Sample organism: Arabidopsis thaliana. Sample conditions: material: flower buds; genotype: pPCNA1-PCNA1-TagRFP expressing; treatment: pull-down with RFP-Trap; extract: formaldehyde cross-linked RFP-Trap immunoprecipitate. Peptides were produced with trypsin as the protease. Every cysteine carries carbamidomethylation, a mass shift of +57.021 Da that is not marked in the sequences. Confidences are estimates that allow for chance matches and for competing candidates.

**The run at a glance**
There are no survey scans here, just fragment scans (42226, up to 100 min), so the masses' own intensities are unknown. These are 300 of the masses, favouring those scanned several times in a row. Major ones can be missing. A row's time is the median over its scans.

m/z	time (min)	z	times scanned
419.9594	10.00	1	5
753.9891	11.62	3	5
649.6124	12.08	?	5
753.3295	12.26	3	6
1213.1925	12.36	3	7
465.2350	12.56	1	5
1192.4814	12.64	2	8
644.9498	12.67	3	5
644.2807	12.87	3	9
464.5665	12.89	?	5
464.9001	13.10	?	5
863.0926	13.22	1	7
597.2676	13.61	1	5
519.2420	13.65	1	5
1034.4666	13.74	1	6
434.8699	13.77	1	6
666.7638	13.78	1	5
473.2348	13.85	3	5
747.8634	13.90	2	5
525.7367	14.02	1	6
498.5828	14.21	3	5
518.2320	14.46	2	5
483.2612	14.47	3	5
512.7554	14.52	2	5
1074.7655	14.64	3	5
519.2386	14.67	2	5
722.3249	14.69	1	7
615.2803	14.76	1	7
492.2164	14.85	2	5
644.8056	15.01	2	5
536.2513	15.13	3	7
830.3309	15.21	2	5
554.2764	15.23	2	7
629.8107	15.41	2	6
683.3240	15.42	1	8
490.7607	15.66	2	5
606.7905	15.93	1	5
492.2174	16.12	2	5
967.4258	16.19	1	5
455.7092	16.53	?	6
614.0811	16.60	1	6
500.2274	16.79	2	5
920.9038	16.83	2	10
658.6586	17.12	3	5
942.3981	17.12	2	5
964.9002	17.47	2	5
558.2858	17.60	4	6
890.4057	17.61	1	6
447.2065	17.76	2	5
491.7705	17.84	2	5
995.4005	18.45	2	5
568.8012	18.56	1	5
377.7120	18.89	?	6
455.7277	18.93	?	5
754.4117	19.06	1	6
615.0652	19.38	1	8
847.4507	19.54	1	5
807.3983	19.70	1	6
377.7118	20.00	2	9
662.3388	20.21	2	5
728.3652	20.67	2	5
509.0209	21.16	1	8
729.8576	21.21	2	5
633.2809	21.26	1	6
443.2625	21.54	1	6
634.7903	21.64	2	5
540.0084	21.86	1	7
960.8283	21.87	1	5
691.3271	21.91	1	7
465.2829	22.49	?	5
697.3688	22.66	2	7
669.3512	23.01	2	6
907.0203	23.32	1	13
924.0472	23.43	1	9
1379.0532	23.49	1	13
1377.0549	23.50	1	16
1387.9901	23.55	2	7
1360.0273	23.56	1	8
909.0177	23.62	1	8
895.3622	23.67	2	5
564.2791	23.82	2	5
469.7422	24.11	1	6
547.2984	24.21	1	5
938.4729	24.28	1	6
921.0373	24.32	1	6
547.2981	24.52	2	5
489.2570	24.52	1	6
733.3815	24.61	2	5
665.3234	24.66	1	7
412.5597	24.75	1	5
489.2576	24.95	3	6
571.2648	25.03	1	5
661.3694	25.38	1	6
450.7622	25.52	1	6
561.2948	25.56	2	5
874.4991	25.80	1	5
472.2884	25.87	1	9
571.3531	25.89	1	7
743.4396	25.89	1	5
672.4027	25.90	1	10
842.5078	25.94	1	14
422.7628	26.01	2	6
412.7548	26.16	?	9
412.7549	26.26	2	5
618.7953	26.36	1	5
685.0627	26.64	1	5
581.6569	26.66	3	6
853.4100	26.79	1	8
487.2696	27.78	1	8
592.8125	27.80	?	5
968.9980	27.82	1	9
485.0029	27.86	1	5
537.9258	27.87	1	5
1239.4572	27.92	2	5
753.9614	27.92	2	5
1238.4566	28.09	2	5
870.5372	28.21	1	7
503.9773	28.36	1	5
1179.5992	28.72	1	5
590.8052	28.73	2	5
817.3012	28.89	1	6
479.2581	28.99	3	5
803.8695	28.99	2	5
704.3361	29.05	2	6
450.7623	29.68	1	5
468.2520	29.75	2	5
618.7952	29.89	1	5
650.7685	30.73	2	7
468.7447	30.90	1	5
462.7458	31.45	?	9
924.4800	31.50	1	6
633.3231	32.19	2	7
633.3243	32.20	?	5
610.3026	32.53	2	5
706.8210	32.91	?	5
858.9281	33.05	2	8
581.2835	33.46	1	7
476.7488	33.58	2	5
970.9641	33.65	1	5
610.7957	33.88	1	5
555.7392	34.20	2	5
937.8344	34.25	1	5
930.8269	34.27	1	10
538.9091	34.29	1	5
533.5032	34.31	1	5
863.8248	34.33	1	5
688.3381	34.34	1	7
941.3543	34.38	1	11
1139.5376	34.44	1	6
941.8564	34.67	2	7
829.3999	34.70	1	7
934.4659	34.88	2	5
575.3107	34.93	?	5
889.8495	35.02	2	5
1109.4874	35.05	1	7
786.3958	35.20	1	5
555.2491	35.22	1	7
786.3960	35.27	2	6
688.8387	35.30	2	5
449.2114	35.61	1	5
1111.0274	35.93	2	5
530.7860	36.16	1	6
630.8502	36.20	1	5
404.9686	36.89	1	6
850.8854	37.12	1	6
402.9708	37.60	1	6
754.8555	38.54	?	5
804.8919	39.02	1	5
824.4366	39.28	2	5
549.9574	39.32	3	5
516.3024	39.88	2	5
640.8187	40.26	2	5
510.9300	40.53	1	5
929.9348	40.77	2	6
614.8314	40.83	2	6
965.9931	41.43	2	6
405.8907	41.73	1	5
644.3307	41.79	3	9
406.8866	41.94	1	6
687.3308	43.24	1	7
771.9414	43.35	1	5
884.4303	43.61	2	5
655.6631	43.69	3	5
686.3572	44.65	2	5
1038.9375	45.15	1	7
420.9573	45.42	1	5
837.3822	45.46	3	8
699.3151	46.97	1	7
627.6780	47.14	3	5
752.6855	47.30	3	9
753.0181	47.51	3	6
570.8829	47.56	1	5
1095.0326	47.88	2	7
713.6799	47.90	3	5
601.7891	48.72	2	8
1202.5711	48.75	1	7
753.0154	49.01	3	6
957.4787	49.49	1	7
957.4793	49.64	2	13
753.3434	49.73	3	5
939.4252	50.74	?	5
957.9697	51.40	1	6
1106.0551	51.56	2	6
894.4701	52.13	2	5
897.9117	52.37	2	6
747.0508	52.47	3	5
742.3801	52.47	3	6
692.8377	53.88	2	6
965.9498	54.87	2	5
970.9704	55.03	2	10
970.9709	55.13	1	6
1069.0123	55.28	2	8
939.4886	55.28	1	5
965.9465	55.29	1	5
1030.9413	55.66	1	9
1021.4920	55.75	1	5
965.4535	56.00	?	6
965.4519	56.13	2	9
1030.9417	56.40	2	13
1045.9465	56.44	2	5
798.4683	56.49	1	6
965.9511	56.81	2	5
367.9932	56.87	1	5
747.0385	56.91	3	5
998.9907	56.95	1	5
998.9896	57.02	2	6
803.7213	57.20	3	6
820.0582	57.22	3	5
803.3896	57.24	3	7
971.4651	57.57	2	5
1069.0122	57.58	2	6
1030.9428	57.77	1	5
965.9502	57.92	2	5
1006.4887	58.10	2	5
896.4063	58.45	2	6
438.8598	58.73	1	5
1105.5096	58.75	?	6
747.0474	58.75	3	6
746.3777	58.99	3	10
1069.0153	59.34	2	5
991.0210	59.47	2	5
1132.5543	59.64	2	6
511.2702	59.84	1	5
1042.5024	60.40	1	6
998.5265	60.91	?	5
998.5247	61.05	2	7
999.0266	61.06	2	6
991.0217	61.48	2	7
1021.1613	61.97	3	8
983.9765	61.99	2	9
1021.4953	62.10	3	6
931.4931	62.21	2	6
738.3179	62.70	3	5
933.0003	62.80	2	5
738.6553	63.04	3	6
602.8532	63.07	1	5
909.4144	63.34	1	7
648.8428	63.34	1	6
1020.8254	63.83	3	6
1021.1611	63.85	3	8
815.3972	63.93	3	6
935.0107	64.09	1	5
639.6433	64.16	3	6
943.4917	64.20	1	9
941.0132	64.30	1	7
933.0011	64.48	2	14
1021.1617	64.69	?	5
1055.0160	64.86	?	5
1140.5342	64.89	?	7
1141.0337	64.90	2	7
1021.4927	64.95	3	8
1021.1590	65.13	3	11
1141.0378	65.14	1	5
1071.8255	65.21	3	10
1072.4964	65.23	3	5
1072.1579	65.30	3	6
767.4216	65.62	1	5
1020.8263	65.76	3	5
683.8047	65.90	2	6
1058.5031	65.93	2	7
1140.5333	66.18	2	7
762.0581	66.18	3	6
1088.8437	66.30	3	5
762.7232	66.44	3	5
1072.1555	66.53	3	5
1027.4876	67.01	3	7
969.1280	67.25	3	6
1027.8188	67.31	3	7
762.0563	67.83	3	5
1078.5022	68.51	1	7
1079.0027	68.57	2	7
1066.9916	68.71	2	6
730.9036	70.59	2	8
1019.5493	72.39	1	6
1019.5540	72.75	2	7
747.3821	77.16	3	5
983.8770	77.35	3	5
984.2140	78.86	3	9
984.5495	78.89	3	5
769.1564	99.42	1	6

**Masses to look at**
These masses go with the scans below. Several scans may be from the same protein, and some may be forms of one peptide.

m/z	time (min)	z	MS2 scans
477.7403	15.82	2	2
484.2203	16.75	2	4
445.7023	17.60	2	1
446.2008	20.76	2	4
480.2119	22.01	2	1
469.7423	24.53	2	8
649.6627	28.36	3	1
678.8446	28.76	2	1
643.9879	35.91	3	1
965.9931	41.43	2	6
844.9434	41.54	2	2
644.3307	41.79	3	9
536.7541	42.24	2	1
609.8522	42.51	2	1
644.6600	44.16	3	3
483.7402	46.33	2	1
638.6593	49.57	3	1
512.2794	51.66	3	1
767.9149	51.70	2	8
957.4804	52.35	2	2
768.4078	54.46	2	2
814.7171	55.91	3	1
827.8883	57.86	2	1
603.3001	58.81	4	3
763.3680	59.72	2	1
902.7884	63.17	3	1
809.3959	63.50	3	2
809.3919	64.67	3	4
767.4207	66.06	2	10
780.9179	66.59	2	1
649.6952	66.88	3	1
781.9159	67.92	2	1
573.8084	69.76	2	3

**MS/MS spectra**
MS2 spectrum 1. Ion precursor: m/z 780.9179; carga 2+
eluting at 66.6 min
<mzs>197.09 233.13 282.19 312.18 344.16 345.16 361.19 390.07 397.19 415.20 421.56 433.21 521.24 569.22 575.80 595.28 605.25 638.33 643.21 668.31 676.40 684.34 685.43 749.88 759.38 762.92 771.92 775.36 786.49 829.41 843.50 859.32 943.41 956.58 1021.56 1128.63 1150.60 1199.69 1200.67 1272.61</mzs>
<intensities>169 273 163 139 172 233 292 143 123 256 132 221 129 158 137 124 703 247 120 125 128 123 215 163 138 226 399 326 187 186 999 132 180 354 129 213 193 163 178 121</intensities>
Fragment assignments: 685.43 y6 | 786.49 y7 +T | 843.50 y8 +G | 956.58 y9 +I | 1128.63 y11 +GD | 1199.69 y12 +A | 433.21 b4 | 605.25 b6 +GD | 775.36 b8 +IG | 344.16 b3-H2O | 415.20 b4-H2O | 233.13 a2 | 771.92 precursor-H2O++
Sequences that fit:
#1 [+26.0157]-FSTAGDIGTANIVLR (about even, 40%)
#2 something unlisted (about even, 60%)
Protein: Proliferating cellular nuclear antigen 1 (PCNA, Q9M7Q7) (or a close relative), if the peptide is right

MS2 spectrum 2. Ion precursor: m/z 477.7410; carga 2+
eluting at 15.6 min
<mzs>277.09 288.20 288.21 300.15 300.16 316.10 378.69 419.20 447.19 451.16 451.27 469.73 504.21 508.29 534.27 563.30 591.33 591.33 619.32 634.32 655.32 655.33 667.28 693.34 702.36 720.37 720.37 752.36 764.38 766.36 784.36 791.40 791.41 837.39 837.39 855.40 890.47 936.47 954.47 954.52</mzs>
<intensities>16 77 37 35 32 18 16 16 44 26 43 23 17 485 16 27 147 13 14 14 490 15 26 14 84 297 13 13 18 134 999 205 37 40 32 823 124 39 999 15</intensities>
Fragment assignments: 288.20 y2 +IR | 451.27 y3 +Y | 508.29 y4 +G | 655.32 y5 +M[+15.9949] | 784.36 y6 +E | 855.40 y7 +A | 300.16 b3 +VAE | 447.19 b4 +M[+15.9949] | 504.21 b5 +G | 667.28 b6 +Y | 591.33 y5-CH4SO | 720.37 y6-CH4SO | 766.36 y6-H2O | 791.40 y7-CH4SO | 837.39 y7-H2O | 419.20 y7-H2O++ | 954.47 precursor | 277.09 int(EM[+15.9949])
Sequences that fit:
#1 VAEM[+15.9949]GYIR (almost certain, 99%)
Protein: Proliferating cellular nuclear antigen 1 (PCNA, Q9M7Q7) (or a close relative)

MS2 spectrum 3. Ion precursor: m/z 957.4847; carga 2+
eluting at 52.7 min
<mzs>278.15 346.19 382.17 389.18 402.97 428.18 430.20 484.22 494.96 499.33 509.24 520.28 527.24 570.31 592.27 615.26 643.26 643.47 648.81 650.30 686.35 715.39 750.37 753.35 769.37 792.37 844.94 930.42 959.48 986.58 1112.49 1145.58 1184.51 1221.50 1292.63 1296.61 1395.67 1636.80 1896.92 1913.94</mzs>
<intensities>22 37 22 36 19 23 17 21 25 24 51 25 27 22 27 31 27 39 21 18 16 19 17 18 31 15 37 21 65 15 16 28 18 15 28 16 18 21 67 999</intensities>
Fragment assignments: 278.15 y2 +MK | 520.28 y4 +IE | 844.94 y15++ | 428.18 b4 | 527.24 b5 +V | 1636.80 b15 | 389.18 y3-H2O | 509.24 b5-H2O | 753.35 b7-NH3
Sequences that fit:
#1 [-17.0265]-QNTTVDKPEDAIVIEMK (highly likely, 90%)
Protein: Proliferating cellular nuclear antigen 1 (PCNA, Q9M7Q7)

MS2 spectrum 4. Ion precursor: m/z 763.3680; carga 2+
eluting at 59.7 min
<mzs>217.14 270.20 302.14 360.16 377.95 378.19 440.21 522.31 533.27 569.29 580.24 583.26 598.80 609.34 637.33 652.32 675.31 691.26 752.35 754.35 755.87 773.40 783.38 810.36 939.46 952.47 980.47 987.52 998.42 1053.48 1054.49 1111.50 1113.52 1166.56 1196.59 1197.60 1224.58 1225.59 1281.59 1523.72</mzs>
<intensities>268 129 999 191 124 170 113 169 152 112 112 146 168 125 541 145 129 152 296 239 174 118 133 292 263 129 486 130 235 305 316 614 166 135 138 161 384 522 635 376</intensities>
Fragment assignments: 302.14 y3 +PDA | 1053.48 y10 | 1166.56 y11 +I | 1281.59 y12 +D | 360.16 b3 +LMD | 675.31 b6 +IDS | 1054.49 b9 +EHL | 1111.50 b10 +G | 1224.58 b11 +I | 652.32 b12-H2O++ | 217.14 a2 | 754.35 precursor-H2O++ | 1225.59 b11 iso1
Sequences that fit:
#1 LMDIDSEHLGIPDA (almost certain, 99%)
Protein: Proliferating cellular nuclear antigen 1 (PCNA, Q9M7Q7) (or a close relative)

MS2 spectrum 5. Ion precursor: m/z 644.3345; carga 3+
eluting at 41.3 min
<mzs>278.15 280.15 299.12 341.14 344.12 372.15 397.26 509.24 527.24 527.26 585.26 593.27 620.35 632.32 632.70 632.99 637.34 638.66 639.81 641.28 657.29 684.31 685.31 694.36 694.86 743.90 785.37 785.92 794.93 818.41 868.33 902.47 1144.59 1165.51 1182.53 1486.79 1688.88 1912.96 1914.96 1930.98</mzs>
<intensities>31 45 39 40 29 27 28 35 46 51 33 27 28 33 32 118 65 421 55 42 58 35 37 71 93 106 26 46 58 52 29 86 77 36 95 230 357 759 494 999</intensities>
Fragment assignments: 278.15 y2 +MK | 1144.59 y10 | 694.36 y12++ +DK | 1486.79 y13 +V | 743.90 y13++ | 1688.88 y15 +TT | 785.92 y14-NH3++ | 527.24 b5-NH3 | 641.28 b6-H2O | 1182.53 b11-NH3 | 818.41 b15-H2O++ | 638.66 precursor-NH3+++ | 1930.98 precursor | 694.86 y12++ iso1
Sequences that fit:
#1 QNTTVDKPEDAIVIEMK (highly likely, 90%)
Protein: Proliferating cellular nuclear antigen 1 (PCNA, Q9M7Q7)

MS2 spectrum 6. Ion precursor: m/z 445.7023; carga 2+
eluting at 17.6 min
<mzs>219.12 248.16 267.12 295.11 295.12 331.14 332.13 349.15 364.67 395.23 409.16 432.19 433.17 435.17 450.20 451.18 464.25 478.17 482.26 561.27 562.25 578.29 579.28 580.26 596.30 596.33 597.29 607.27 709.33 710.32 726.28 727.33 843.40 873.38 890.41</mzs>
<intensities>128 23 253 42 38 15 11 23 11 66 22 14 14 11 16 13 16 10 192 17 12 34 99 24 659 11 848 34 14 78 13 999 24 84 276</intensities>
Fragment assignments: 248.16 y2 +TK | 395.23 y3 +F | 482.26 y4 +S | 596.30 y5 +N | 727.33 y6 +M | 295.11 b2 +YM | 409.16 b3 +N | 464.25 y4-H2O | 578.29 y5-H2O | 579.28 y5-NH3 | 709.33 y6-H2O | 710.32 y6-NH3 | 478.17 b4-H2O | 726.28 b6-H2O | 267.12 a2 | 890.41 precursor | 331.14 int(NSF-H2O) | 349.15 int(NSF) | 450.20 int(NSFT)
Sequences that fit:
#1 YMNSFTK (highly likely, 90%)
Protein: Proliferating cellular nuclear antigen 1 (PCNA, Q9M7Q7) (or a close relative)

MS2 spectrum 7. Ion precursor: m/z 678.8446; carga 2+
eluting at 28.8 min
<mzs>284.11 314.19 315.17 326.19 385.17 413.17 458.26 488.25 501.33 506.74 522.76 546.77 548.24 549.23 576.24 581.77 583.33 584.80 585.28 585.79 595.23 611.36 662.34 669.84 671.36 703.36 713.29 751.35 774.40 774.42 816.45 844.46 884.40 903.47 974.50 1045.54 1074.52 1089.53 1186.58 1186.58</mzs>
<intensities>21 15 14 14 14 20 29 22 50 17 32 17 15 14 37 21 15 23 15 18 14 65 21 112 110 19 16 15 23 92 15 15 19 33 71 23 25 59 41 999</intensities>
Fragment assignments: 611.36 y5 | 774.42 y6 +Y | 903.47 y7 +E | 974.50 y8 +A | 1089.53 y9 +D | 1186.58 y10 +P | 585.28 y10-NH3++ | 669.84 precursor-H2O++ | 413.17 int(PDAE) | 713.29 int(PDAEYH)
Sequences that fit:
#1 GIPDAEYHSIVR (almost certain, 99%)
Protein: Proliferating cellular nuclear antigen 1 (PCNA, Q9M7Q7) (or a close relative)

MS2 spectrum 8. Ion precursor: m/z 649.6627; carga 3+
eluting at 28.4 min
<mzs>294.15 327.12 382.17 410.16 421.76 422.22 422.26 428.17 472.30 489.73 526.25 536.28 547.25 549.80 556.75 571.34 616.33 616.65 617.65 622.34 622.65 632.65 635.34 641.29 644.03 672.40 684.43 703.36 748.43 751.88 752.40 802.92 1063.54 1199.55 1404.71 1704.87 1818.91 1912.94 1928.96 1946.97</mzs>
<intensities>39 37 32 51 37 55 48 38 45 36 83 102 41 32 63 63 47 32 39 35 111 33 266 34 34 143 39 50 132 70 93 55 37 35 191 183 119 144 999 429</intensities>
Fragment assignments: 294.15 y2 +M[+15.9949]K | 536.28 y4 +IE | 635.34 y5 +V | 748.43 y6 +I | 1063.54 y9 +EDA | 751.88 y13++ | 1704.87 y15 +TT | 1818.91 y16 +N | 1199.55 b11 | 571.34 y5-CH4SO | 684.43 y6-CH4SO | 428.17 b4-NH3 | 641.29 b6-H2O | 1946.97 precursor | 526.25 int(PEDAI)
Sequences that fit:
#1 QNTTVDKPEDAIVIEM[+15.9949]K (almost certain, 99%)
Protein: Proliferating cellular nuclear antigen 1 (PCNA, Q9M7Q7)

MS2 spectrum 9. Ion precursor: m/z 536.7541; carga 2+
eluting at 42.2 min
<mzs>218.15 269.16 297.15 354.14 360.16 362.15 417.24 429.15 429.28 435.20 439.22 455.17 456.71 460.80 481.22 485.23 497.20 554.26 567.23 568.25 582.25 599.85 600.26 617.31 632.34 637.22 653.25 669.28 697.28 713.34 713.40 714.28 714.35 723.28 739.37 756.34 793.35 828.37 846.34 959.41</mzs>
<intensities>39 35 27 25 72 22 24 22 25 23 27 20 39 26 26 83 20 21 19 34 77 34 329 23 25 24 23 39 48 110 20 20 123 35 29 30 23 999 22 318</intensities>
Relative to scan 4, the neutral mass is about 453.23 Da lighter. Shared peaks include scan 4's b3. Shifted by that mass: that scan's y10 to 600.26 (y5 here), y11 to 713.34 (y6 here), y12 to 828.37 (y7 here).
Fragment assignments: 269.16 y2 +HL | 485.23 y4 +SE | 600.26 y5 +D | 713.34 y6 +I | 828.37 y7 +D | 959.41 y8 +M | 360.16 b3 +LMD | 582.25 y5-H2O
Sequences that fit:
#1 LMDIDSEHL (almost certain, 99%)
Protein: Proliferating cellular nuclear antigen 1 (PCNA, Q9M7Q7) (or a close relative)

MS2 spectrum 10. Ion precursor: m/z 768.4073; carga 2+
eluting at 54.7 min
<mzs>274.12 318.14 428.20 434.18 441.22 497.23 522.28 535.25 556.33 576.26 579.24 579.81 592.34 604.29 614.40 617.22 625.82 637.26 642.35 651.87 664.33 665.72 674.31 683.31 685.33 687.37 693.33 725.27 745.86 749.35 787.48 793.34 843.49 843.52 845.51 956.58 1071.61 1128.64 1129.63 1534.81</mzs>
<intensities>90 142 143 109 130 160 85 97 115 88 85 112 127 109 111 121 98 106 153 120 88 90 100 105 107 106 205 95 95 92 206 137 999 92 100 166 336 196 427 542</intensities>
Fragment assignments: 614.40 y5 | 843.52 y8 +GTA | 956.58 y9 +I | 1071.61 y10 +D | 1128.64 y11 +G | 579.24 b6 | 749.35 b8 +IG | 642.35 y13-NH3++ | 318.14 b3-H2O | 674.31 b7-H2O | 1534.81 precursor
Sequences that fit:
#1 FSTAGDIGTANIVLR picked at isotope +1 (more likely than not, 65%)
#2 something unlisted (less likely, 35%)
Protein: Proliferating cellular nuclear antigen 1 (PCNA, Q9M7Q7) (or a close relative), if the peptide is right

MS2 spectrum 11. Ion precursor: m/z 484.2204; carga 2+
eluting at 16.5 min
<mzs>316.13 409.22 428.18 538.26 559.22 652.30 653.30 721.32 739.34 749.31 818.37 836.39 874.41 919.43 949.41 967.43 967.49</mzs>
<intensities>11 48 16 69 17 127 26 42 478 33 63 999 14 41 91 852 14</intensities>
Fragment assignments: 409.22 y3 +FSR | 538.26 y4 +E | 652.30 y5 +N | 739.34 y6 +S | 836.39 y7 +P | 316.13 b3 +MPS | 559.22 b5 +NE | 721.32 y6-H2O | 818.37 y7-H2O | 967.43 precursor | 428.18 int(PSNE)
Sequences that fit:
#1 MPSNEFSR (almost certain, 99%)
Protein: Proliferating cellular nuclear antigen 1 (PCNA, Q9M7Q7)

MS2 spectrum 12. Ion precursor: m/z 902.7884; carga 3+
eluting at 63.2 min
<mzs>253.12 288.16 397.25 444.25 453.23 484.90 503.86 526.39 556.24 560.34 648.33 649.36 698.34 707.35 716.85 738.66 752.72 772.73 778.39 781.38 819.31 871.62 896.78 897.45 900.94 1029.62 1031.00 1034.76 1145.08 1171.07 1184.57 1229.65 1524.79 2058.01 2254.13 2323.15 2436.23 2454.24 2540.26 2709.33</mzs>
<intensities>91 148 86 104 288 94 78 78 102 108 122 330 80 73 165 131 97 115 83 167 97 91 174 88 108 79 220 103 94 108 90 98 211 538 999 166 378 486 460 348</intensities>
Fragment assignments: 253.12 y2 +SF | 453.23 y4 +SL | 649.36 y6 +PV | 778.39 y7 +E | 648.33 y11++ | 1524.79 b14 | 900.94 b16++ +EM[+15.9949] | 2058.01 b18 +KE | 2254.13 b20 +PV | 1171.07 b21++ +S | 2454.24 b22 +L | 556.24 b10-NH3++ | 2323.15 b21-H2O | 2436.23 b22-H2O | 896.78 precursor-H2O+++ | 288.16 int(SLS) | 444.25 int(TVDK)
Sequences that fit:
#1 QNTTVDKPEDAIVIEM[+15.9949]KEPVSLSF (highly likely, 85%)
#2 something unlisted (less likely, 15%)
Protein: Proliferating cellular nuclear antigen 1 (PCNA, Q9M7Q7)

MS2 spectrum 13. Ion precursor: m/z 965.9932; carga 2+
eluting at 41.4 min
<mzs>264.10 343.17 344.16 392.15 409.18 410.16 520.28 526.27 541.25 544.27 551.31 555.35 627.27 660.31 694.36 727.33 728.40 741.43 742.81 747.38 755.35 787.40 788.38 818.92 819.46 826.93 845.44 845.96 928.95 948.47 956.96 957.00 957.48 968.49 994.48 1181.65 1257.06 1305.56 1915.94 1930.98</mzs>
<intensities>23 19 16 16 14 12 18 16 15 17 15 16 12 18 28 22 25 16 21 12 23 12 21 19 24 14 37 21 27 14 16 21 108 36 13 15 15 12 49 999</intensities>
Fragment assignments: 520.28 y4 | 694.36 y12++ | 344.16 b3 +QNT | 544.27 b5 +TV | 787.40 b7 +DK | 526.27 b5-H2O | 818.92 b15-NH3++ | 957.00 precursor-H2O++ | 957.48 precursor-NH3++ | 1930.98 precursor
Sequences that fit:
#1 QNTTVDKPEDAIVIEMK (highly likely, 90%)
Protein: Proliferating cellular nuclear antigen 1 (PCNA, Q9M7Q7)

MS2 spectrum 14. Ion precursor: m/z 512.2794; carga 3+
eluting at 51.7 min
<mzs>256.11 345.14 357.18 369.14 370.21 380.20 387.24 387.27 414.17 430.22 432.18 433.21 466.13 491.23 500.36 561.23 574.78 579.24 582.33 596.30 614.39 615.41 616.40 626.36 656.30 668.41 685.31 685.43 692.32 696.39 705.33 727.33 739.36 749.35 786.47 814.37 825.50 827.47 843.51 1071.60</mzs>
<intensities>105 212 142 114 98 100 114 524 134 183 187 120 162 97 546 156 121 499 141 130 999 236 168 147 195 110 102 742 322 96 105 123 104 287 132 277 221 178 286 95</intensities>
Fragment assignments: 387.27 y3 +VLR | 500.36 y4 +I | 614.39 y5 +N | 685.43 y6 +A | 786.47 y7 +T | 843.51 y8 +G | 1071.60 y10 +DI | 579.24 b6 | 692.32 b7 +I | 749.35 b8 +G | 668.41 y6-NH3 | 825.50 y8-H2O | 561.23 b6-H2O | 345.14 int(TAGD)
Sequences that fit:
#1 FSTAGDIGTANIVLR (almost certain, 99%)
Protein: Proliferating cellular nuclear antigen 1 (PCNA, Q9M7Q7) (or a close relative)

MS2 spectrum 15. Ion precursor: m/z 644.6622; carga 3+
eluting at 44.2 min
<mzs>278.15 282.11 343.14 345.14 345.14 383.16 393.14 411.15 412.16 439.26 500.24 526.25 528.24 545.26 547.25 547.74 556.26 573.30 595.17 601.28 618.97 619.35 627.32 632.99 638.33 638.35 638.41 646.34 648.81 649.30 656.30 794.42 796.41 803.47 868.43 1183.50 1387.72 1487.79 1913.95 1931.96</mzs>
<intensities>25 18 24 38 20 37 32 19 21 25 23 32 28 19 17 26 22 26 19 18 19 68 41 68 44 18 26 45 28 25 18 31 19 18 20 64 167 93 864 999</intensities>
Fragment assignments: 278.15 y2 +MK | 619.35 y5 +VIE | 803.47 y7 +AI | 1387.72 y12 | 794.42 y14++ +TV | 345.14 b3 +QN[+0.9840]T | 545.26 b5 +TV | 528.24 b5-NH3 | 556.26 b10-H2O++ | 648.81 b12-NH3++ | 1931.96 precursor
Sequences that fit:
#1 QN[+0.9840]TTVDKPEDAIVIEMK (more likely than not, 65%)
#2 something unlisted (less likely, 35%)
Protein: Proliferating cellular nuclear antigen 1 (PCNA, Q9M7Q7), if the peptide is right

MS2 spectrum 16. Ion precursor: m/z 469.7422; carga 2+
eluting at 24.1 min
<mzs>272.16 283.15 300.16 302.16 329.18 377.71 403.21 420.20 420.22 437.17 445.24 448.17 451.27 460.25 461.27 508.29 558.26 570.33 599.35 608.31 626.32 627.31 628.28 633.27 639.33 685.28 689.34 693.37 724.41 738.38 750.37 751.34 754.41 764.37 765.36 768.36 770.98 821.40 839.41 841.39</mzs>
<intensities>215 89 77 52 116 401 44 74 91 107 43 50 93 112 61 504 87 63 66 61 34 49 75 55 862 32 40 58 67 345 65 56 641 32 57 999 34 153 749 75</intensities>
Against scan 2, the neutral mass is about 16.00 Da lighter. Shared peaks include scan 2's b3, y3 and y4. Shifted by that mass: scan 2's y5 to 639.33, y6 to 768.36, y7 to 839.41.
Fragment assignments: 451.27 y3 +YIR | 508.29 y4 +G | 639.33 y5 +M | 768.36 y6 +E | 839.41 y7 +A | 420.20 y7++ | 300.16 b3 +VAE | 764.37 b7 | 750.37 y6-H2O | 751.34 y6-NH3 | 821.40 y7-H2O | 633.27 b6-H2O | 272.16 a3
Sequences that fit:
#1 VAEMGYIR (almost certain, 99%)
Protein: Proliferating cellular nuclear antigen 1 (PCNA, Q9M7Q7) (or a close relative)

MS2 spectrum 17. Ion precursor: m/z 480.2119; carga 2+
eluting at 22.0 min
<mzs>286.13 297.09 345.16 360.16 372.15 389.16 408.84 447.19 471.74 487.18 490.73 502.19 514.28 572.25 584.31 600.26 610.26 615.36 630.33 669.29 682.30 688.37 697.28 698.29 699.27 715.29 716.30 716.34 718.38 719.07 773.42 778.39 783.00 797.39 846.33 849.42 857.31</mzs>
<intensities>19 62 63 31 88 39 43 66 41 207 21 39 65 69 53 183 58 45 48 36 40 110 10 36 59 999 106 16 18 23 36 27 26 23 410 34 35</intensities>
Against scan 9, the neutral mass is about 113.08 Da lighter. Shared peaks include that scan's b3. Shifted by that mass: that scan's y4 to 372.15 (y3 here), y5 to 487.18 (y4 here), y6 to 600.26 (y5 here), y7 to 715.29 (y6 here), y8 to 846.33 (y7 here).
Fragment assignments: 372.15 y3 +SEH | 487.18 y4 +D | 600.26 y5 +I | 715.29 y6 +D | 846.33 y7 +M | 360.16 b3 +LMD | 697.28 y6-H2O
Sequences that fit:
#1 LMDIDSEH (almost certain, 99%)
Protein: Proliferating cellular nuclear antigen 1 (PCNA, Q9M7Q7) (or a close relative)

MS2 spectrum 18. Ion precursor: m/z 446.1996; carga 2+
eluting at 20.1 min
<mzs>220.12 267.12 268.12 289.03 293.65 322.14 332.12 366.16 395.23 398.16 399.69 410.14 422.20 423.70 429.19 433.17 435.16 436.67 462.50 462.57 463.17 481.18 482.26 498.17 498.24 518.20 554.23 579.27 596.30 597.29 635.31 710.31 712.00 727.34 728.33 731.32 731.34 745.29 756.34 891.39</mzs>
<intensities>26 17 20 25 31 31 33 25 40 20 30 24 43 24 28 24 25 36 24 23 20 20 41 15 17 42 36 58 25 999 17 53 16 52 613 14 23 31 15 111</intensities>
Against scan 6, this peptide measures about 0.99 Da heavier. The peaks in common include that scan's y3 and y4. Shifted by that mass: scan 6's y5 to 597.29, y6 to 728.33.
Fragment assignments: 395.23 y3 +FTK | 482.26 y4 +S | 597.29 y5 +N[+0.9840] | 728.33 y6 +M | 410.14 b3 +YMN[+0.9840] | 579.27 y5-H2O | 710.31 y6-H2O | 267.12 a2 | 891.39 precursor
Sequences that fit:
#1 YMN[+0.9840]SFTK (almost certain, 99%)
Protein: Proliferating cellular nuclear antigen 1 (PCNA, Q9M7Q7) (or a close relative)

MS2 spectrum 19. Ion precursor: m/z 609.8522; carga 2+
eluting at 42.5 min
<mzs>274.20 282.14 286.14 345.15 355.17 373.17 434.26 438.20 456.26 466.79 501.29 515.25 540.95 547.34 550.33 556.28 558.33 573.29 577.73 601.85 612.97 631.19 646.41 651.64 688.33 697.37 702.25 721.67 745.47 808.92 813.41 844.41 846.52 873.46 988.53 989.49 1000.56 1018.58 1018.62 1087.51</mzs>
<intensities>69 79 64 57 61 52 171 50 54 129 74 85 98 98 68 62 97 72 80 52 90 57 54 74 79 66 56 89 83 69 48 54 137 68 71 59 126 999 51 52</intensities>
Fragment assignments: 434.26 y4 | 547.34 y5 +I | 646.41 y6 +V | 745.47 y7 +V | 846.52 y8 +T | 1018.58 y10 +GD | 373.17 b4 | 573.29 b6 +TV | 1000.56 y10-H2O | 355.17 b4-H2O | 286.14 int(IGD)
Sequences that fit:
#1 SIGDTVVISVTK (almost certain, 99%)
Protein: Proliferating cellular nuclear antigen 1 (PCNA, Q9M7Q7) (or a close relative)

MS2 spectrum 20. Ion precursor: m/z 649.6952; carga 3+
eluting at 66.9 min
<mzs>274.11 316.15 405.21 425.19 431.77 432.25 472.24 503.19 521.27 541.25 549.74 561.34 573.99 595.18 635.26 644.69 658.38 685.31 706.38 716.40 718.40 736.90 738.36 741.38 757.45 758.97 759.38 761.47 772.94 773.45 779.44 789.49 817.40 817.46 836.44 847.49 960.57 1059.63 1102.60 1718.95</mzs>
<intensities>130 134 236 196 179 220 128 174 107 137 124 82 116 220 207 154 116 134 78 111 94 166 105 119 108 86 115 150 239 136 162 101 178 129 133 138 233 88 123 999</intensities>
Fragment assignments: 432.25 y4 | 847.49 y8 | 960.57 y9 +I | 1059.63 y10 +V | 716.40 y14++ | 772.94 y15++ +I | 1718.95 y17 +SS | 316.15 b3 +DLS
Sequences that fit:
#1 DLSSIGDTVVISVTKEGVK (highly likely, 90%)
Protein: Proliferating cellular nuclear antigen 1 (PCNA, Q9M7Q7) (or a close relative)

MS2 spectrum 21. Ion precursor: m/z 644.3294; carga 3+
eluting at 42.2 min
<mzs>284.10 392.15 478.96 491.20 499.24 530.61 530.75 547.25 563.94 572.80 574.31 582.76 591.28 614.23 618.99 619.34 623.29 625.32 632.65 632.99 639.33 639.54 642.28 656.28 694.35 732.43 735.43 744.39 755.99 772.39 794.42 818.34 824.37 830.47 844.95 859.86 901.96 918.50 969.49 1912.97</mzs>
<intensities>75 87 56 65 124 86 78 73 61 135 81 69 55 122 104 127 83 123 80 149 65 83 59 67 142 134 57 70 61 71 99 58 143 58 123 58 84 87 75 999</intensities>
Fragment assignments: 619.34 y5 | 732.43 y6 +I | 918.50 y8 +DA | 572.80 y10++ +PE | 694.35 y12++ +DK | 794.42 y14++ +TV | 844.95 y15++ +T | 901.96 y16++ +N | 642.28 b6-NH3 | 591.28 b11-H2O++ | 625.32 int(PEDAIV)
Sequences that fit:
#1 QNTTVDKPEDAIVIEMK (almost certain, 99%)
Protein: Proliferating cellular nuclear antigen 1 (PCNA, Q9M7Q7)

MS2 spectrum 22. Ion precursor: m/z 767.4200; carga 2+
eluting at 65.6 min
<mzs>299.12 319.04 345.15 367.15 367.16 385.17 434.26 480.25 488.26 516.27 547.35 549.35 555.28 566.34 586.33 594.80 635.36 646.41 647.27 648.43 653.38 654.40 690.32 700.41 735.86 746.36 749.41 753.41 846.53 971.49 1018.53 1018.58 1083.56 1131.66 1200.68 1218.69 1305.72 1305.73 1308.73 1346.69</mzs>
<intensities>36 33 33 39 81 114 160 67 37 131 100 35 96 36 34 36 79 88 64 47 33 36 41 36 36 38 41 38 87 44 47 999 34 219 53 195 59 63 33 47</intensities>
Compared with scan 19, the neutral mass is about 315.14 Da heavier. The peaks in common include that scan's y4, y5, y6, y8 and y10.
Fragment assignments: 434.26 y4 | 547.35 y5 +I | 646.41 y6 +V | 846.53 y8 +TV | 1018.58 y10 +GD | 1131.66 y11 +I | 566.34 y11++ | 1218.69 y12 +S | 1305.73 y13 +S | 516.27 b5 | 1200.68 y12-H2O | 385.17 b4-H2O | 555.28 b6-H2O
Sequences that fit:
#1 DLSSIGDTVVISVTK (almost certain, 99%)
Protein: Proliferating cellular nuclear antigen 1 (PCNA, Q9M7Q7) (or a close relative)

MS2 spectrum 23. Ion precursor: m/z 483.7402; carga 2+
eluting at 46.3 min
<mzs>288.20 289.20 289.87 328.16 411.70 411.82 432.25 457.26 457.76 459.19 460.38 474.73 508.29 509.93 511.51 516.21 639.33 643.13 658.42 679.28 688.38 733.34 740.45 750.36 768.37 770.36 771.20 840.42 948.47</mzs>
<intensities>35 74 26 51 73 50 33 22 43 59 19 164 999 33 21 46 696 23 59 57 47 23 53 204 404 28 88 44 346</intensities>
Against scan 16, this peptide measures about 28.00 Da heavier. The peaks in common include that scan's y4, y5 and y6. Moved by the same mass: that scan's b3 to 328.16.
Fragment assignments: 288.20 y2 +IR | 508.29 y4 +GY | 639.33 y5 +M | 768.37 y6 +E | 328.16 b3 +[+27.9949]-VAE | 459.19 b4 +M | 516.21 b5 +G | 679.28 b6 +Y | 750.36 y6-H2O | 474.73 precursor-H2O++
Sequences that fit:
#1 [+27.9949]-VAEMGYIR (highly likely, 90%)
Protein: Proliferating cellular nuclear antigen 1 (PCNA, Q9M7Q7) (or a close relative)

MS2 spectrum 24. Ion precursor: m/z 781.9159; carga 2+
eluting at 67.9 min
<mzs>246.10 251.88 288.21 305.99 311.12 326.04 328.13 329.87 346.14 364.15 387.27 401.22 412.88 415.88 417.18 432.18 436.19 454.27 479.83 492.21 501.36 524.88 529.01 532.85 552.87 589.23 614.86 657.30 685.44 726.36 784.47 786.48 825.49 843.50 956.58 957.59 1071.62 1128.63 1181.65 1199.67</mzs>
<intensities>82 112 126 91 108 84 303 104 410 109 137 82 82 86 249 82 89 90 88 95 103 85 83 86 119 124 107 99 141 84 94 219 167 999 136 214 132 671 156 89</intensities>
Compared with scan 14, the neutral mass is about 28.00 Da heavier. Recurring here: that scan's y3, y6, y7, y8 and y10.
Fragment assignments: 288.21 y2 +LR | 387.27 y3 +V | 685.44 y6 +ANI | 786.48 y7 +T | 843.50 y8 +G | 956.58 y9 +I | 1071.62 y10 +D | 1128.63 y11 +G | 1199.67 y12 +A | 364.15 b3 +[+27.9949]-FST | 492.21 b5 +AG | 825.49 y8-H2O | 1181.65 y12-H2O | 346.14 b3-H2O | 417.18 b4-H2O | 589.23 b6-H2O
Sequences that fit:
#1 [+27.9949]-FSTAGDIGTANIVLR (highly likely, 85%)
#2 something unlisted (less likely, 15%)
Protein: Proliferating cellular nuclear antigen 1 (PCNA, Q9M7Q7) (or a close relative)

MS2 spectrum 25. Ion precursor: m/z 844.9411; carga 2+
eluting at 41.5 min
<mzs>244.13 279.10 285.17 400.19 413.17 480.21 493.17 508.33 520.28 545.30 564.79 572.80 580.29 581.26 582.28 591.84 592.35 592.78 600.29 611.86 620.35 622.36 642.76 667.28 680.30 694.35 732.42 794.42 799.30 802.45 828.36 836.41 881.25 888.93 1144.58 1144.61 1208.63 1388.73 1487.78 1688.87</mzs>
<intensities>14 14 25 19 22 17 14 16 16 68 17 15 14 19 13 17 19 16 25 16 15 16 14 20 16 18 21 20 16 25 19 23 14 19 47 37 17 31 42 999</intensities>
Relative to scan 21, this peptide measures about 242.10 Da lighter. Recurring here: that scan's y6, y10++, y12++ and y14++.
Fragment assignments: 520.28 y4 | 732.42 y6 +IV | 1144.58 y10 | 572.80 y10++ | 694.35 y12++ +DK | 794.42 y14++ +TV | 545.30 b5 | 1688.87 precursor
Sequences that fit:
#1 TTVDKPEDAIVIEMK (more likely than not, 65%)
#2 something unlisted (less likely, 35%)
Protein: Proliferating cellular nuclear antigen 1 (PCNA, Q9M7Q7), if the peptide is right

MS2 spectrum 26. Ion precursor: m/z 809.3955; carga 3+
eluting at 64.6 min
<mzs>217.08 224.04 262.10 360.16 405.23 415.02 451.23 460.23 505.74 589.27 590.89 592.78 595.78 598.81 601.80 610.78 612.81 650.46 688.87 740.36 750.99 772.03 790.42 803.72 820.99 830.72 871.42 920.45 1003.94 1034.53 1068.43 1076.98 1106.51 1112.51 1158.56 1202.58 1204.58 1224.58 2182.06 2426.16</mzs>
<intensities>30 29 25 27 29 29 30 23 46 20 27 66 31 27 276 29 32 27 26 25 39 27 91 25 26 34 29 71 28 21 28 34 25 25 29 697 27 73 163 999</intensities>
Fragment assignments: 790.42 y6 | 460.23 y7++ +E | 1202.58 y10 +PDA | 601.80 y10++ | 2182.06 y19 | 360.16 b3 +LMD | 1224.58 b11 | 612.81 b11++ | 1076.98 b19++ | 451.23 y7-H2O++ | 592.78 y10-H2O++ | 803.72 precursor-NH3+++ | 2426.16 precursor | 217.08 int(SE)
Sequences that fit:
#1 LMDIDSEHLGIPDAEYH[+15.9949]SIVR (less likely, 35%)
#2 something unlisted (more likely than not, 65%)
Protein: Proliferating cellular nuclear antigen 1 (PCNA, Q9M7Q7) (or a close relative), if the peptide is right

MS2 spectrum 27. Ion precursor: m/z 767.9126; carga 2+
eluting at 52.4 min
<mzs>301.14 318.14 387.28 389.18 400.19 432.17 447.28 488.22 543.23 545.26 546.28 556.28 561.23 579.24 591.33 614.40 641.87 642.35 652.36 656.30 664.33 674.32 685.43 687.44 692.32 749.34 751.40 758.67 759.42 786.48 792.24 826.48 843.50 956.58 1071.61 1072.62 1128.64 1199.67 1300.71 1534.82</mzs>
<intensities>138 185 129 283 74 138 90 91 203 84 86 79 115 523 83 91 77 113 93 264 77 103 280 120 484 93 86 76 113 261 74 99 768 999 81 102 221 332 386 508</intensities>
Same neutral mass as scan 14, in a different charge state. Recurring here: scan 14's b7, b8, y3, y5, y6, y7, y8 and y10.
Fragment assignments: 387.28 y3 +VLR | 614.40 y5 +NI | 685.43 y6 +A | 786.48 y7 +T | 843.50 y8 +G | 956.58 y9 +I | 1071.61 y10 +D | 1128.64 y11 +G | 1199.67 y12 +A | 1300.71 y13 +T | 579.24 b6 | 692.32 b7 +I | 749.34 b8 +G | 826.48 y8-NH3 | 591.33 y12-H2O++ | 641.87 y13-H2O++ | 642.35 y13-NH3++ | 318.14 b3-H2O | 389.18 b4-H2O | 561.23 b6-H2O | 674.32 b7-H2O | 664.33 a7 | 1534.82 precursor | 1072.62 y10 iso1
Sequences that fit:
#1 FSTAGDIGTANIVLR (almost certain, 99%)
Protein: Proliferating cellular nuclear antigen 1 (PCNA, Q9M7Q7) (or a close relative)

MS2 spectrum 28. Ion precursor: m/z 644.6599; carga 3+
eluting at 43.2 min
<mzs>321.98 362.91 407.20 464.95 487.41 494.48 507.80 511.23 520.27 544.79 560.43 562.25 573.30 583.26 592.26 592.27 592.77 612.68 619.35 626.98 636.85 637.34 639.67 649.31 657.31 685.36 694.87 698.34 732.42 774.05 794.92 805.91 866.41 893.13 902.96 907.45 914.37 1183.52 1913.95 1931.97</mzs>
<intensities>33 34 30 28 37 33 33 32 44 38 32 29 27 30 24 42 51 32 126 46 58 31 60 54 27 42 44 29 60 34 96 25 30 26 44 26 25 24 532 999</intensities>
Fragment assignments: 407.20 y3 +EMK | 520.27 y4 +I | 619.35 y5 +V | 732.42 y6 +I | 636.85 y11++ | 657.31 b12++ | 685.36 y12-H2O++ | 1183.52 b11-NH3 | 592.26 b11-NH3++ | 698.34 b13-NH3++
Sequences that fit:
#1 QN[+0.9840]TTVDKPEDAIVIEMK (about even, 45%)
#2 Q[+0.9840]NTTVDKPEDAIVIEMK (less likely, 10%)
#3 something unlisted (about even, 45%)
Protein: Proliferating cellular nuclear antigen 1 (PCNA, Q9M7Q7), if the peptide is right

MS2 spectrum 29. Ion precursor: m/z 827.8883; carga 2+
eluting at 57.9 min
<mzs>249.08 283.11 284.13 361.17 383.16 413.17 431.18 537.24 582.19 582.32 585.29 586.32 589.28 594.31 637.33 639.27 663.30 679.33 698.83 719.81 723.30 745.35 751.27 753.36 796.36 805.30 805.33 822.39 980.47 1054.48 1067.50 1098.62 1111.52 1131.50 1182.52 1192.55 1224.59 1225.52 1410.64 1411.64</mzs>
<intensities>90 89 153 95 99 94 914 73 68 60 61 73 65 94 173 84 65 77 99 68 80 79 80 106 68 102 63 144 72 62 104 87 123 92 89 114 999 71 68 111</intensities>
Against scan 4, this peptide measures about 129.04 Da heavier. Recurring here: scan 4's b9, b10 and b11. Shifted by that mass: that scan's y3 to 431.18 (y4 here), y10 to 1182.52 (y11 here), y12 to 1410.64 (y13 here).
Fragment assignments: 431.18 y4 | 980.47 y9 | 1067.50 y10 +S | 1182.52 y11 +D | 1410.64 y13 +DI | 1054.48 b9 | 1111.52 b10 +G | 1224.59 b11 +I | 413.17 y4-H2O | 745.35 b14-H2O++ | 1411.64 y13 iso1
Sequences that fit:
#1 LMDIDSEHLGIPDAE (almost certain, 99%)
Protein: Proliferating cellular nuclear antigen 1 (PCNA, Q9M7Q7) (or a close relative)

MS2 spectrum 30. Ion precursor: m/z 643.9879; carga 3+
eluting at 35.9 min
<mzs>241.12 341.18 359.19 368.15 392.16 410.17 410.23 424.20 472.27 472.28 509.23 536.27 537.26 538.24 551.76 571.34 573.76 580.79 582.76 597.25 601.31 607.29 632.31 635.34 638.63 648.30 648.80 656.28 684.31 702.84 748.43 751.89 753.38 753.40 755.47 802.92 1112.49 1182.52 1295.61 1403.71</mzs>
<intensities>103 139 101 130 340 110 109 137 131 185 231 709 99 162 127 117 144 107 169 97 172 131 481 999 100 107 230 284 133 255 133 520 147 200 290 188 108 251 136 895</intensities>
Against scan 8, this peptide measures about 17.02 Da lighter. Recurring here: that scan's y4, y5, y6 and y13++. Moved by the same mass: that scan's b11 to 1182.52.
Fragment assignments: 536.27 y4 | 635.34 y5 +V | 748.43 y6 +I | 410.23 y7++ +A | 580.79 y10++ +PED | 1403.71 y12 +DK | 751.89 y13++ +V | 1182.52 b11 | 1295.61 b12 +I | 648.30 b12++ | 359.19 y3-CH4SO | 571.34 y5-CH4SO | 410.17 b4-H2O | 509.23 b5-H2O | 582.76 b11-H2O++ | 341.18 int(DKP)
Sequences that fit:
#1 [-17.0265]-QNTTVDKPEDAIVIEM[+15.9949]K (highly likely, 90%)
Protein: Proliferating cellular nuclear antigen 1 (PCNA, Q9M7Q7)

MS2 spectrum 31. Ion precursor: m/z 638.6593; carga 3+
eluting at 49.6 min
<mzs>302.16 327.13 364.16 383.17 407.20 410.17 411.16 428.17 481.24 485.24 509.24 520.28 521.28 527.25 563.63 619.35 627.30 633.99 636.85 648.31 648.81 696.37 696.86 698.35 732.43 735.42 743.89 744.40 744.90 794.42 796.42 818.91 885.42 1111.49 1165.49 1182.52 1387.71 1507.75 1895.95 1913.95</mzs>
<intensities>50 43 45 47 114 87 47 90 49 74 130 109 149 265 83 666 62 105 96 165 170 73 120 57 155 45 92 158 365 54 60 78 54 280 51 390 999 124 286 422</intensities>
The same neutral mass as scan 3, at another charge, but 3 min earlier. The peaks in common include scan 3's b4, b5 and y4.
Fragment assignments: 407.20 y3 +EMK | 520.28 y4 +I | 619.35 y5 +V | 732.43 y6 +I | 636.85 y11++ | 1387.71 y12 +D | 743.89 y13++ +V | 794.42 y14++ +T | 563.63 y15+++ +T | 327.13 b3 +[-17.0265]-QNT | 428.17 b4 +T | 527.25 b5 +V | 1111.49 b10 | 1182.52 b11 +A | 648.31 b12++ +I | 1507.75 b14 +VI | 818.91 b15++ +E | 410.17 b4-H2O | 509.24 b5-H2O | 1165.49 b11-NH3 | 1913.95 precursor | 648.81 b12++ iso1 | 744.40 y13++ iso1
Sequences that fit:
#1 [-17.0265]-QNTTVDKPEDAIVIEMK (almost certain, 99%)
Protein: Proliferating cellular nuclear antigen 1 (PCNA, Q9M7Q7)

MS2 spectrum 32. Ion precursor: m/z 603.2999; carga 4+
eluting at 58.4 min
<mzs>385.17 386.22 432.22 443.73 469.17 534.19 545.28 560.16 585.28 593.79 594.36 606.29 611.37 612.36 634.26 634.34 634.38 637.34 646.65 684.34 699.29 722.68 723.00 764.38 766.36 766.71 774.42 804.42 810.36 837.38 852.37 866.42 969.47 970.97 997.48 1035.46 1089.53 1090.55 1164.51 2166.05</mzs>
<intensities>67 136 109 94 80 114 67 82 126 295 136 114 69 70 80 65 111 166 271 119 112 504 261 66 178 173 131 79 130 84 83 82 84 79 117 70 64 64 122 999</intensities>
Against scan 7, this peptide measures about 1053.50 Da heavier. Recurring here: scan 7's y5, y6 and y9.
Fragment assignments: 611.37 y5 | 774.42 y6 +Y | 1089.53 y9 +DAE | 545.28 y9++ | 593.79 y10++ +P | 969.47 y17++ | 646.65 y17+++ | 684.34 y18+++ +I | 2166.05 y19 +D | 722.68 y19+++ | 766.36 y20+++ +M | 443.73 y7-NH3++ | 585.28 y10-NH3++
Sequences that fit:
#1 LMDIDSEHLGIPDAEYHSIVR (highly likely, 90%)
Protein: Proliferating cellular nuclear antigen 1 (PCNA, Q9M7Q7) (or a close relative)

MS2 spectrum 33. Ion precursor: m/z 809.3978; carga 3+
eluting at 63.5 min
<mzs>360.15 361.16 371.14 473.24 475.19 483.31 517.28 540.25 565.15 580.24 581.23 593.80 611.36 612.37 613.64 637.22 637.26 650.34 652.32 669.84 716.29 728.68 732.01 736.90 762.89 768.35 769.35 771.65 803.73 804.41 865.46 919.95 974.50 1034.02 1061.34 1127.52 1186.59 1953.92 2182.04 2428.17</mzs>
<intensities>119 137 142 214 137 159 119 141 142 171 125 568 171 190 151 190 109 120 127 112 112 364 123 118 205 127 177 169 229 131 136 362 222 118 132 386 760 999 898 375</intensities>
Fragment assignments: 611.36 y5 | 974.50 y8 +AEY | 1186.59 y10 +PD | 593.80 y10++ | 650.34 y11++ +I | 919.95 y16++ | 1953.92 y17 +D | 1034.02 y18++ +I | 2182.04 y19 +D | 360.15 b3 +LMD | 473.24 b4 +I | 1127.52 b10 | 669.84 y12-H2O++ | 803.73 precursor-NH3+++ | 475.19 int(MDID)
Sequences that fit:
#1 LMDIDSEH[+15.9949]LGIPDAEYHSIVR (less likely, 35%)
#2 something unlisted (more likely than not, 65%)
Protein: Proliferating cellular nuclear antigen 1 (PCNA, Q9M7Q7) (or a close relative), if the peptide is right

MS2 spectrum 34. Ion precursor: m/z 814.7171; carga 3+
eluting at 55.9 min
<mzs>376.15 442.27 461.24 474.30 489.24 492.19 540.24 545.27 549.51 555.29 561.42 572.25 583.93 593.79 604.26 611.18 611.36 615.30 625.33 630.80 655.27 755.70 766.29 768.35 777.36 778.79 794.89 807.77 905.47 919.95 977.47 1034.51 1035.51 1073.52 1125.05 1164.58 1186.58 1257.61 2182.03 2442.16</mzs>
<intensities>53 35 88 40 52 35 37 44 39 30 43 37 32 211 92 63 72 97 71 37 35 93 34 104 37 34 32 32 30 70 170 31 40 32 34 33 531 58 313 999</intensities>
Fragment assignments: 474.30 y4 | 611.36 y5 +H | 545.27 y9++ | 1186.58 y10 +P | 593.79 y10++ | 919.95 y16++ | 977.47 y17++ +D | 2182.03 y19 +DI | 376.15 b3 +LM[+15.9949]D | 604.26 b5 +ID | 572.25 b10++ | 2442.16 precursor
Sequences that fit:
#1 LM[+15.9949]DIDSEH[+15.9949]LGIPDAEYHSIVR (less likely, 35%)
#2 something unlisted (more likely than not, 65%)
Protein: Proliferating cellular nuclear antigen 1 (PCNA, Q9M7Q7) (or a close relative), if the peptide is right

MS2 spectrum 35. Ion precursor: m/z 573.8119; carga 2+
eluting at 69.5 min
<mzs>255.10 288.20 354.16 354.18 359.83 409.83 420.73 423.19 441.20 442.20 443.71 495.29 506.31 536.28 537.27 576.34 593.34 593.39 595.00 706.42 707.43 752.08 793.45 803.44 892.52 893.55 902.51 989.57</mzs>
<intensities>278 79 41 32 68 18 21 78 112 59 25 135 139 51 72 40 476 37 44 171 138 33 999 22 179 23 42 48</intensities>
Fragment assignments: 288.20 y2 +LR | 506.31 y4 +FA | 593.34 y5 +S | 706.42 y6 +L | 793.45 y7 +S | 892.52 y8 +V | 989.57 y9 +P | 495.29 y9++ | 255.10 b2 +[+27.9949]-EP | 354.16 b3 +V | 441.20 b4 +S | 423.19 b4-H2O | 536.28 b5-H2O
Sequences that fit:
#1 [+27.9949]-EPVSLSFALR (highly likely, 90%)
Protein: Proliferating cellular nuclear antigen 1 (PCNA, Q9M7Q7) (or a close relative)

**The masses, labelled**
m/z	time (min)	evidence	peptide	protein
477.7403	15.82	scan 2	VAEM[+15.9949]GYIR	PCNA (or a close relative)
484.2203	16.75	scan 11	MPSNEFSR	PCNA
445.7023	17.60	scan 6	YMNSFTK	PCNA (or a close relative)
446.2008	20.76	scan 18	YMN[+0.9840]SFTK	PCNA (or a close relative)
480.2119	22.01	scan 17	LMDIDSEH	PCNA (or a close relative)
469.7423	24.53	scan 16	VAEMGYIR	PCNA (or a close relative)
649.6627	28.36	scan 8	QNTTVDKPEDAIVIEM[+15.9949]K	PCNA
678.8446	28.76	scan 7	GIPDAEYHSIVR	PCNA (or a close relative)
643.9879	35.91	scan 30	[-17.0265]-QNTTVDKPEDAIVIEM[+15.9949]K	PCNA
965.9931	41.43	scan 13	QNTTVDKPEDAIVIEMK	PCNA
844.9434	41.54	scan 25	TTVDKPEDAIVIEMK (uncertain)	PCNA, if the peptide is right
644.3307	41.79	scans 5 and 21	QNTTVDKPEDAIVIEMK	PCNA
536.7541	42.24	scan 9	LMDIDSEHL	PCNA (or a close relative)
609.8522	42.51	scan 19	SIGDTVVISVTK	PCNA (or a close relative)
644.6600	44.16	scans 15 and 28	QN[+0.9840]TTVDKPEDAIVIEMK (uncertain)	PCNA, if the peptide is right
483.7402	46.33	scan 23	[+27.9949]-VAEMGYIR	PCNA (or a close relative)
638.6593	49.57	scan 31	[-17.0265]-QNTTVDKPEDAIVIEMK	PCNA
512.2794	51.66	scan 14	FSTAGDIGTANIVLR	PCNA (or a close relative)
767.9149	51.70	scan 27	FSTAGDIGTANIVLR	PCNA (or a close relative)
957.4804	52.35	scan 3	[-17.0265]-QNTTVDKPEDAIVIEMK	PCNA
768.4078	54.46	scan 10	FSTAGDIGTANIVLR picked at isotope +1 (uncertain)	PCNA (or a close relative), if the peptide is right
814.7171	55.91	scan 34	LM[+15.9949]DIDSEH[+15.9949]LGIPDAEYHSIVR (only a guess)	PCNA (or a close relative), if the peptide is right
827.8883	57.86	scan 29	LMDIDSEHLGIPDAE	PCNA (or a close relative)
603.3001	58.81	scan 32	LMDIDSEHLGIPDAEYHSIVR	PCNA (or a close relative)
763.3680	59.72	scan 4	LMDIDSEHLGIPDA	PCNA (or a close relative)
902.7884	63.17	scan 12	QNTTVDKPEDAIVIEM[+15.9949]KEPVSLSF	PCNA
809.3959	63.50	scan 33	LMDIDSEH[+15.9949]LGIPDAEYHSIVR (only a guess)	PCNA (or a close relative), if the peptide is right
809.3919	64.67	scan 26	LMDIDSEHLGIPDAEYH[+15.9949]SIVR (only a guess)	PCNA (or a close relative), if the peptide is right
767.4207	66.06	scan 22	DLSSIGDTVVISVTK	PCNA (or a close relative)
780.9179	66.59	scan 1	[+26.0157]-FSTAGDIGTANIVLR (only a guess)	PCNA (or a close relative), if the peptide is right
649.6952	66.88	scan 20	DLSSIGDTVVISVTKEGVK	PCNA (or a close relative)
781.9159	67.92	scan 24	[+27.9949]-FSTAGDIGTANIVLR	PCNA (or a close relative)
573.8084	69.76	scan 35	[+27.9949]-EPVSLSFALR	PCNA (or a close relative)

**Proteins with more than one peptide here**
- Scans 2, 3, 4, 5, 6, 7, 8, 9, 11, 12, 13, 14, 16, 17, 18, 19, 20, 21, 22, 23, 24, 27, 29, 30, 31, 32 and 35: 16 peptides of Proliferating cellular nuclear antigen 1 (PCNA, Q9M7Q7). These scans cover residues 118-146, 150-217 and 241-248 of its 263 residues. 13 of the peptides could also come from a close relative. Scans 1, 10, 15, 25, 26, 28, 33 and 34 may belong here too.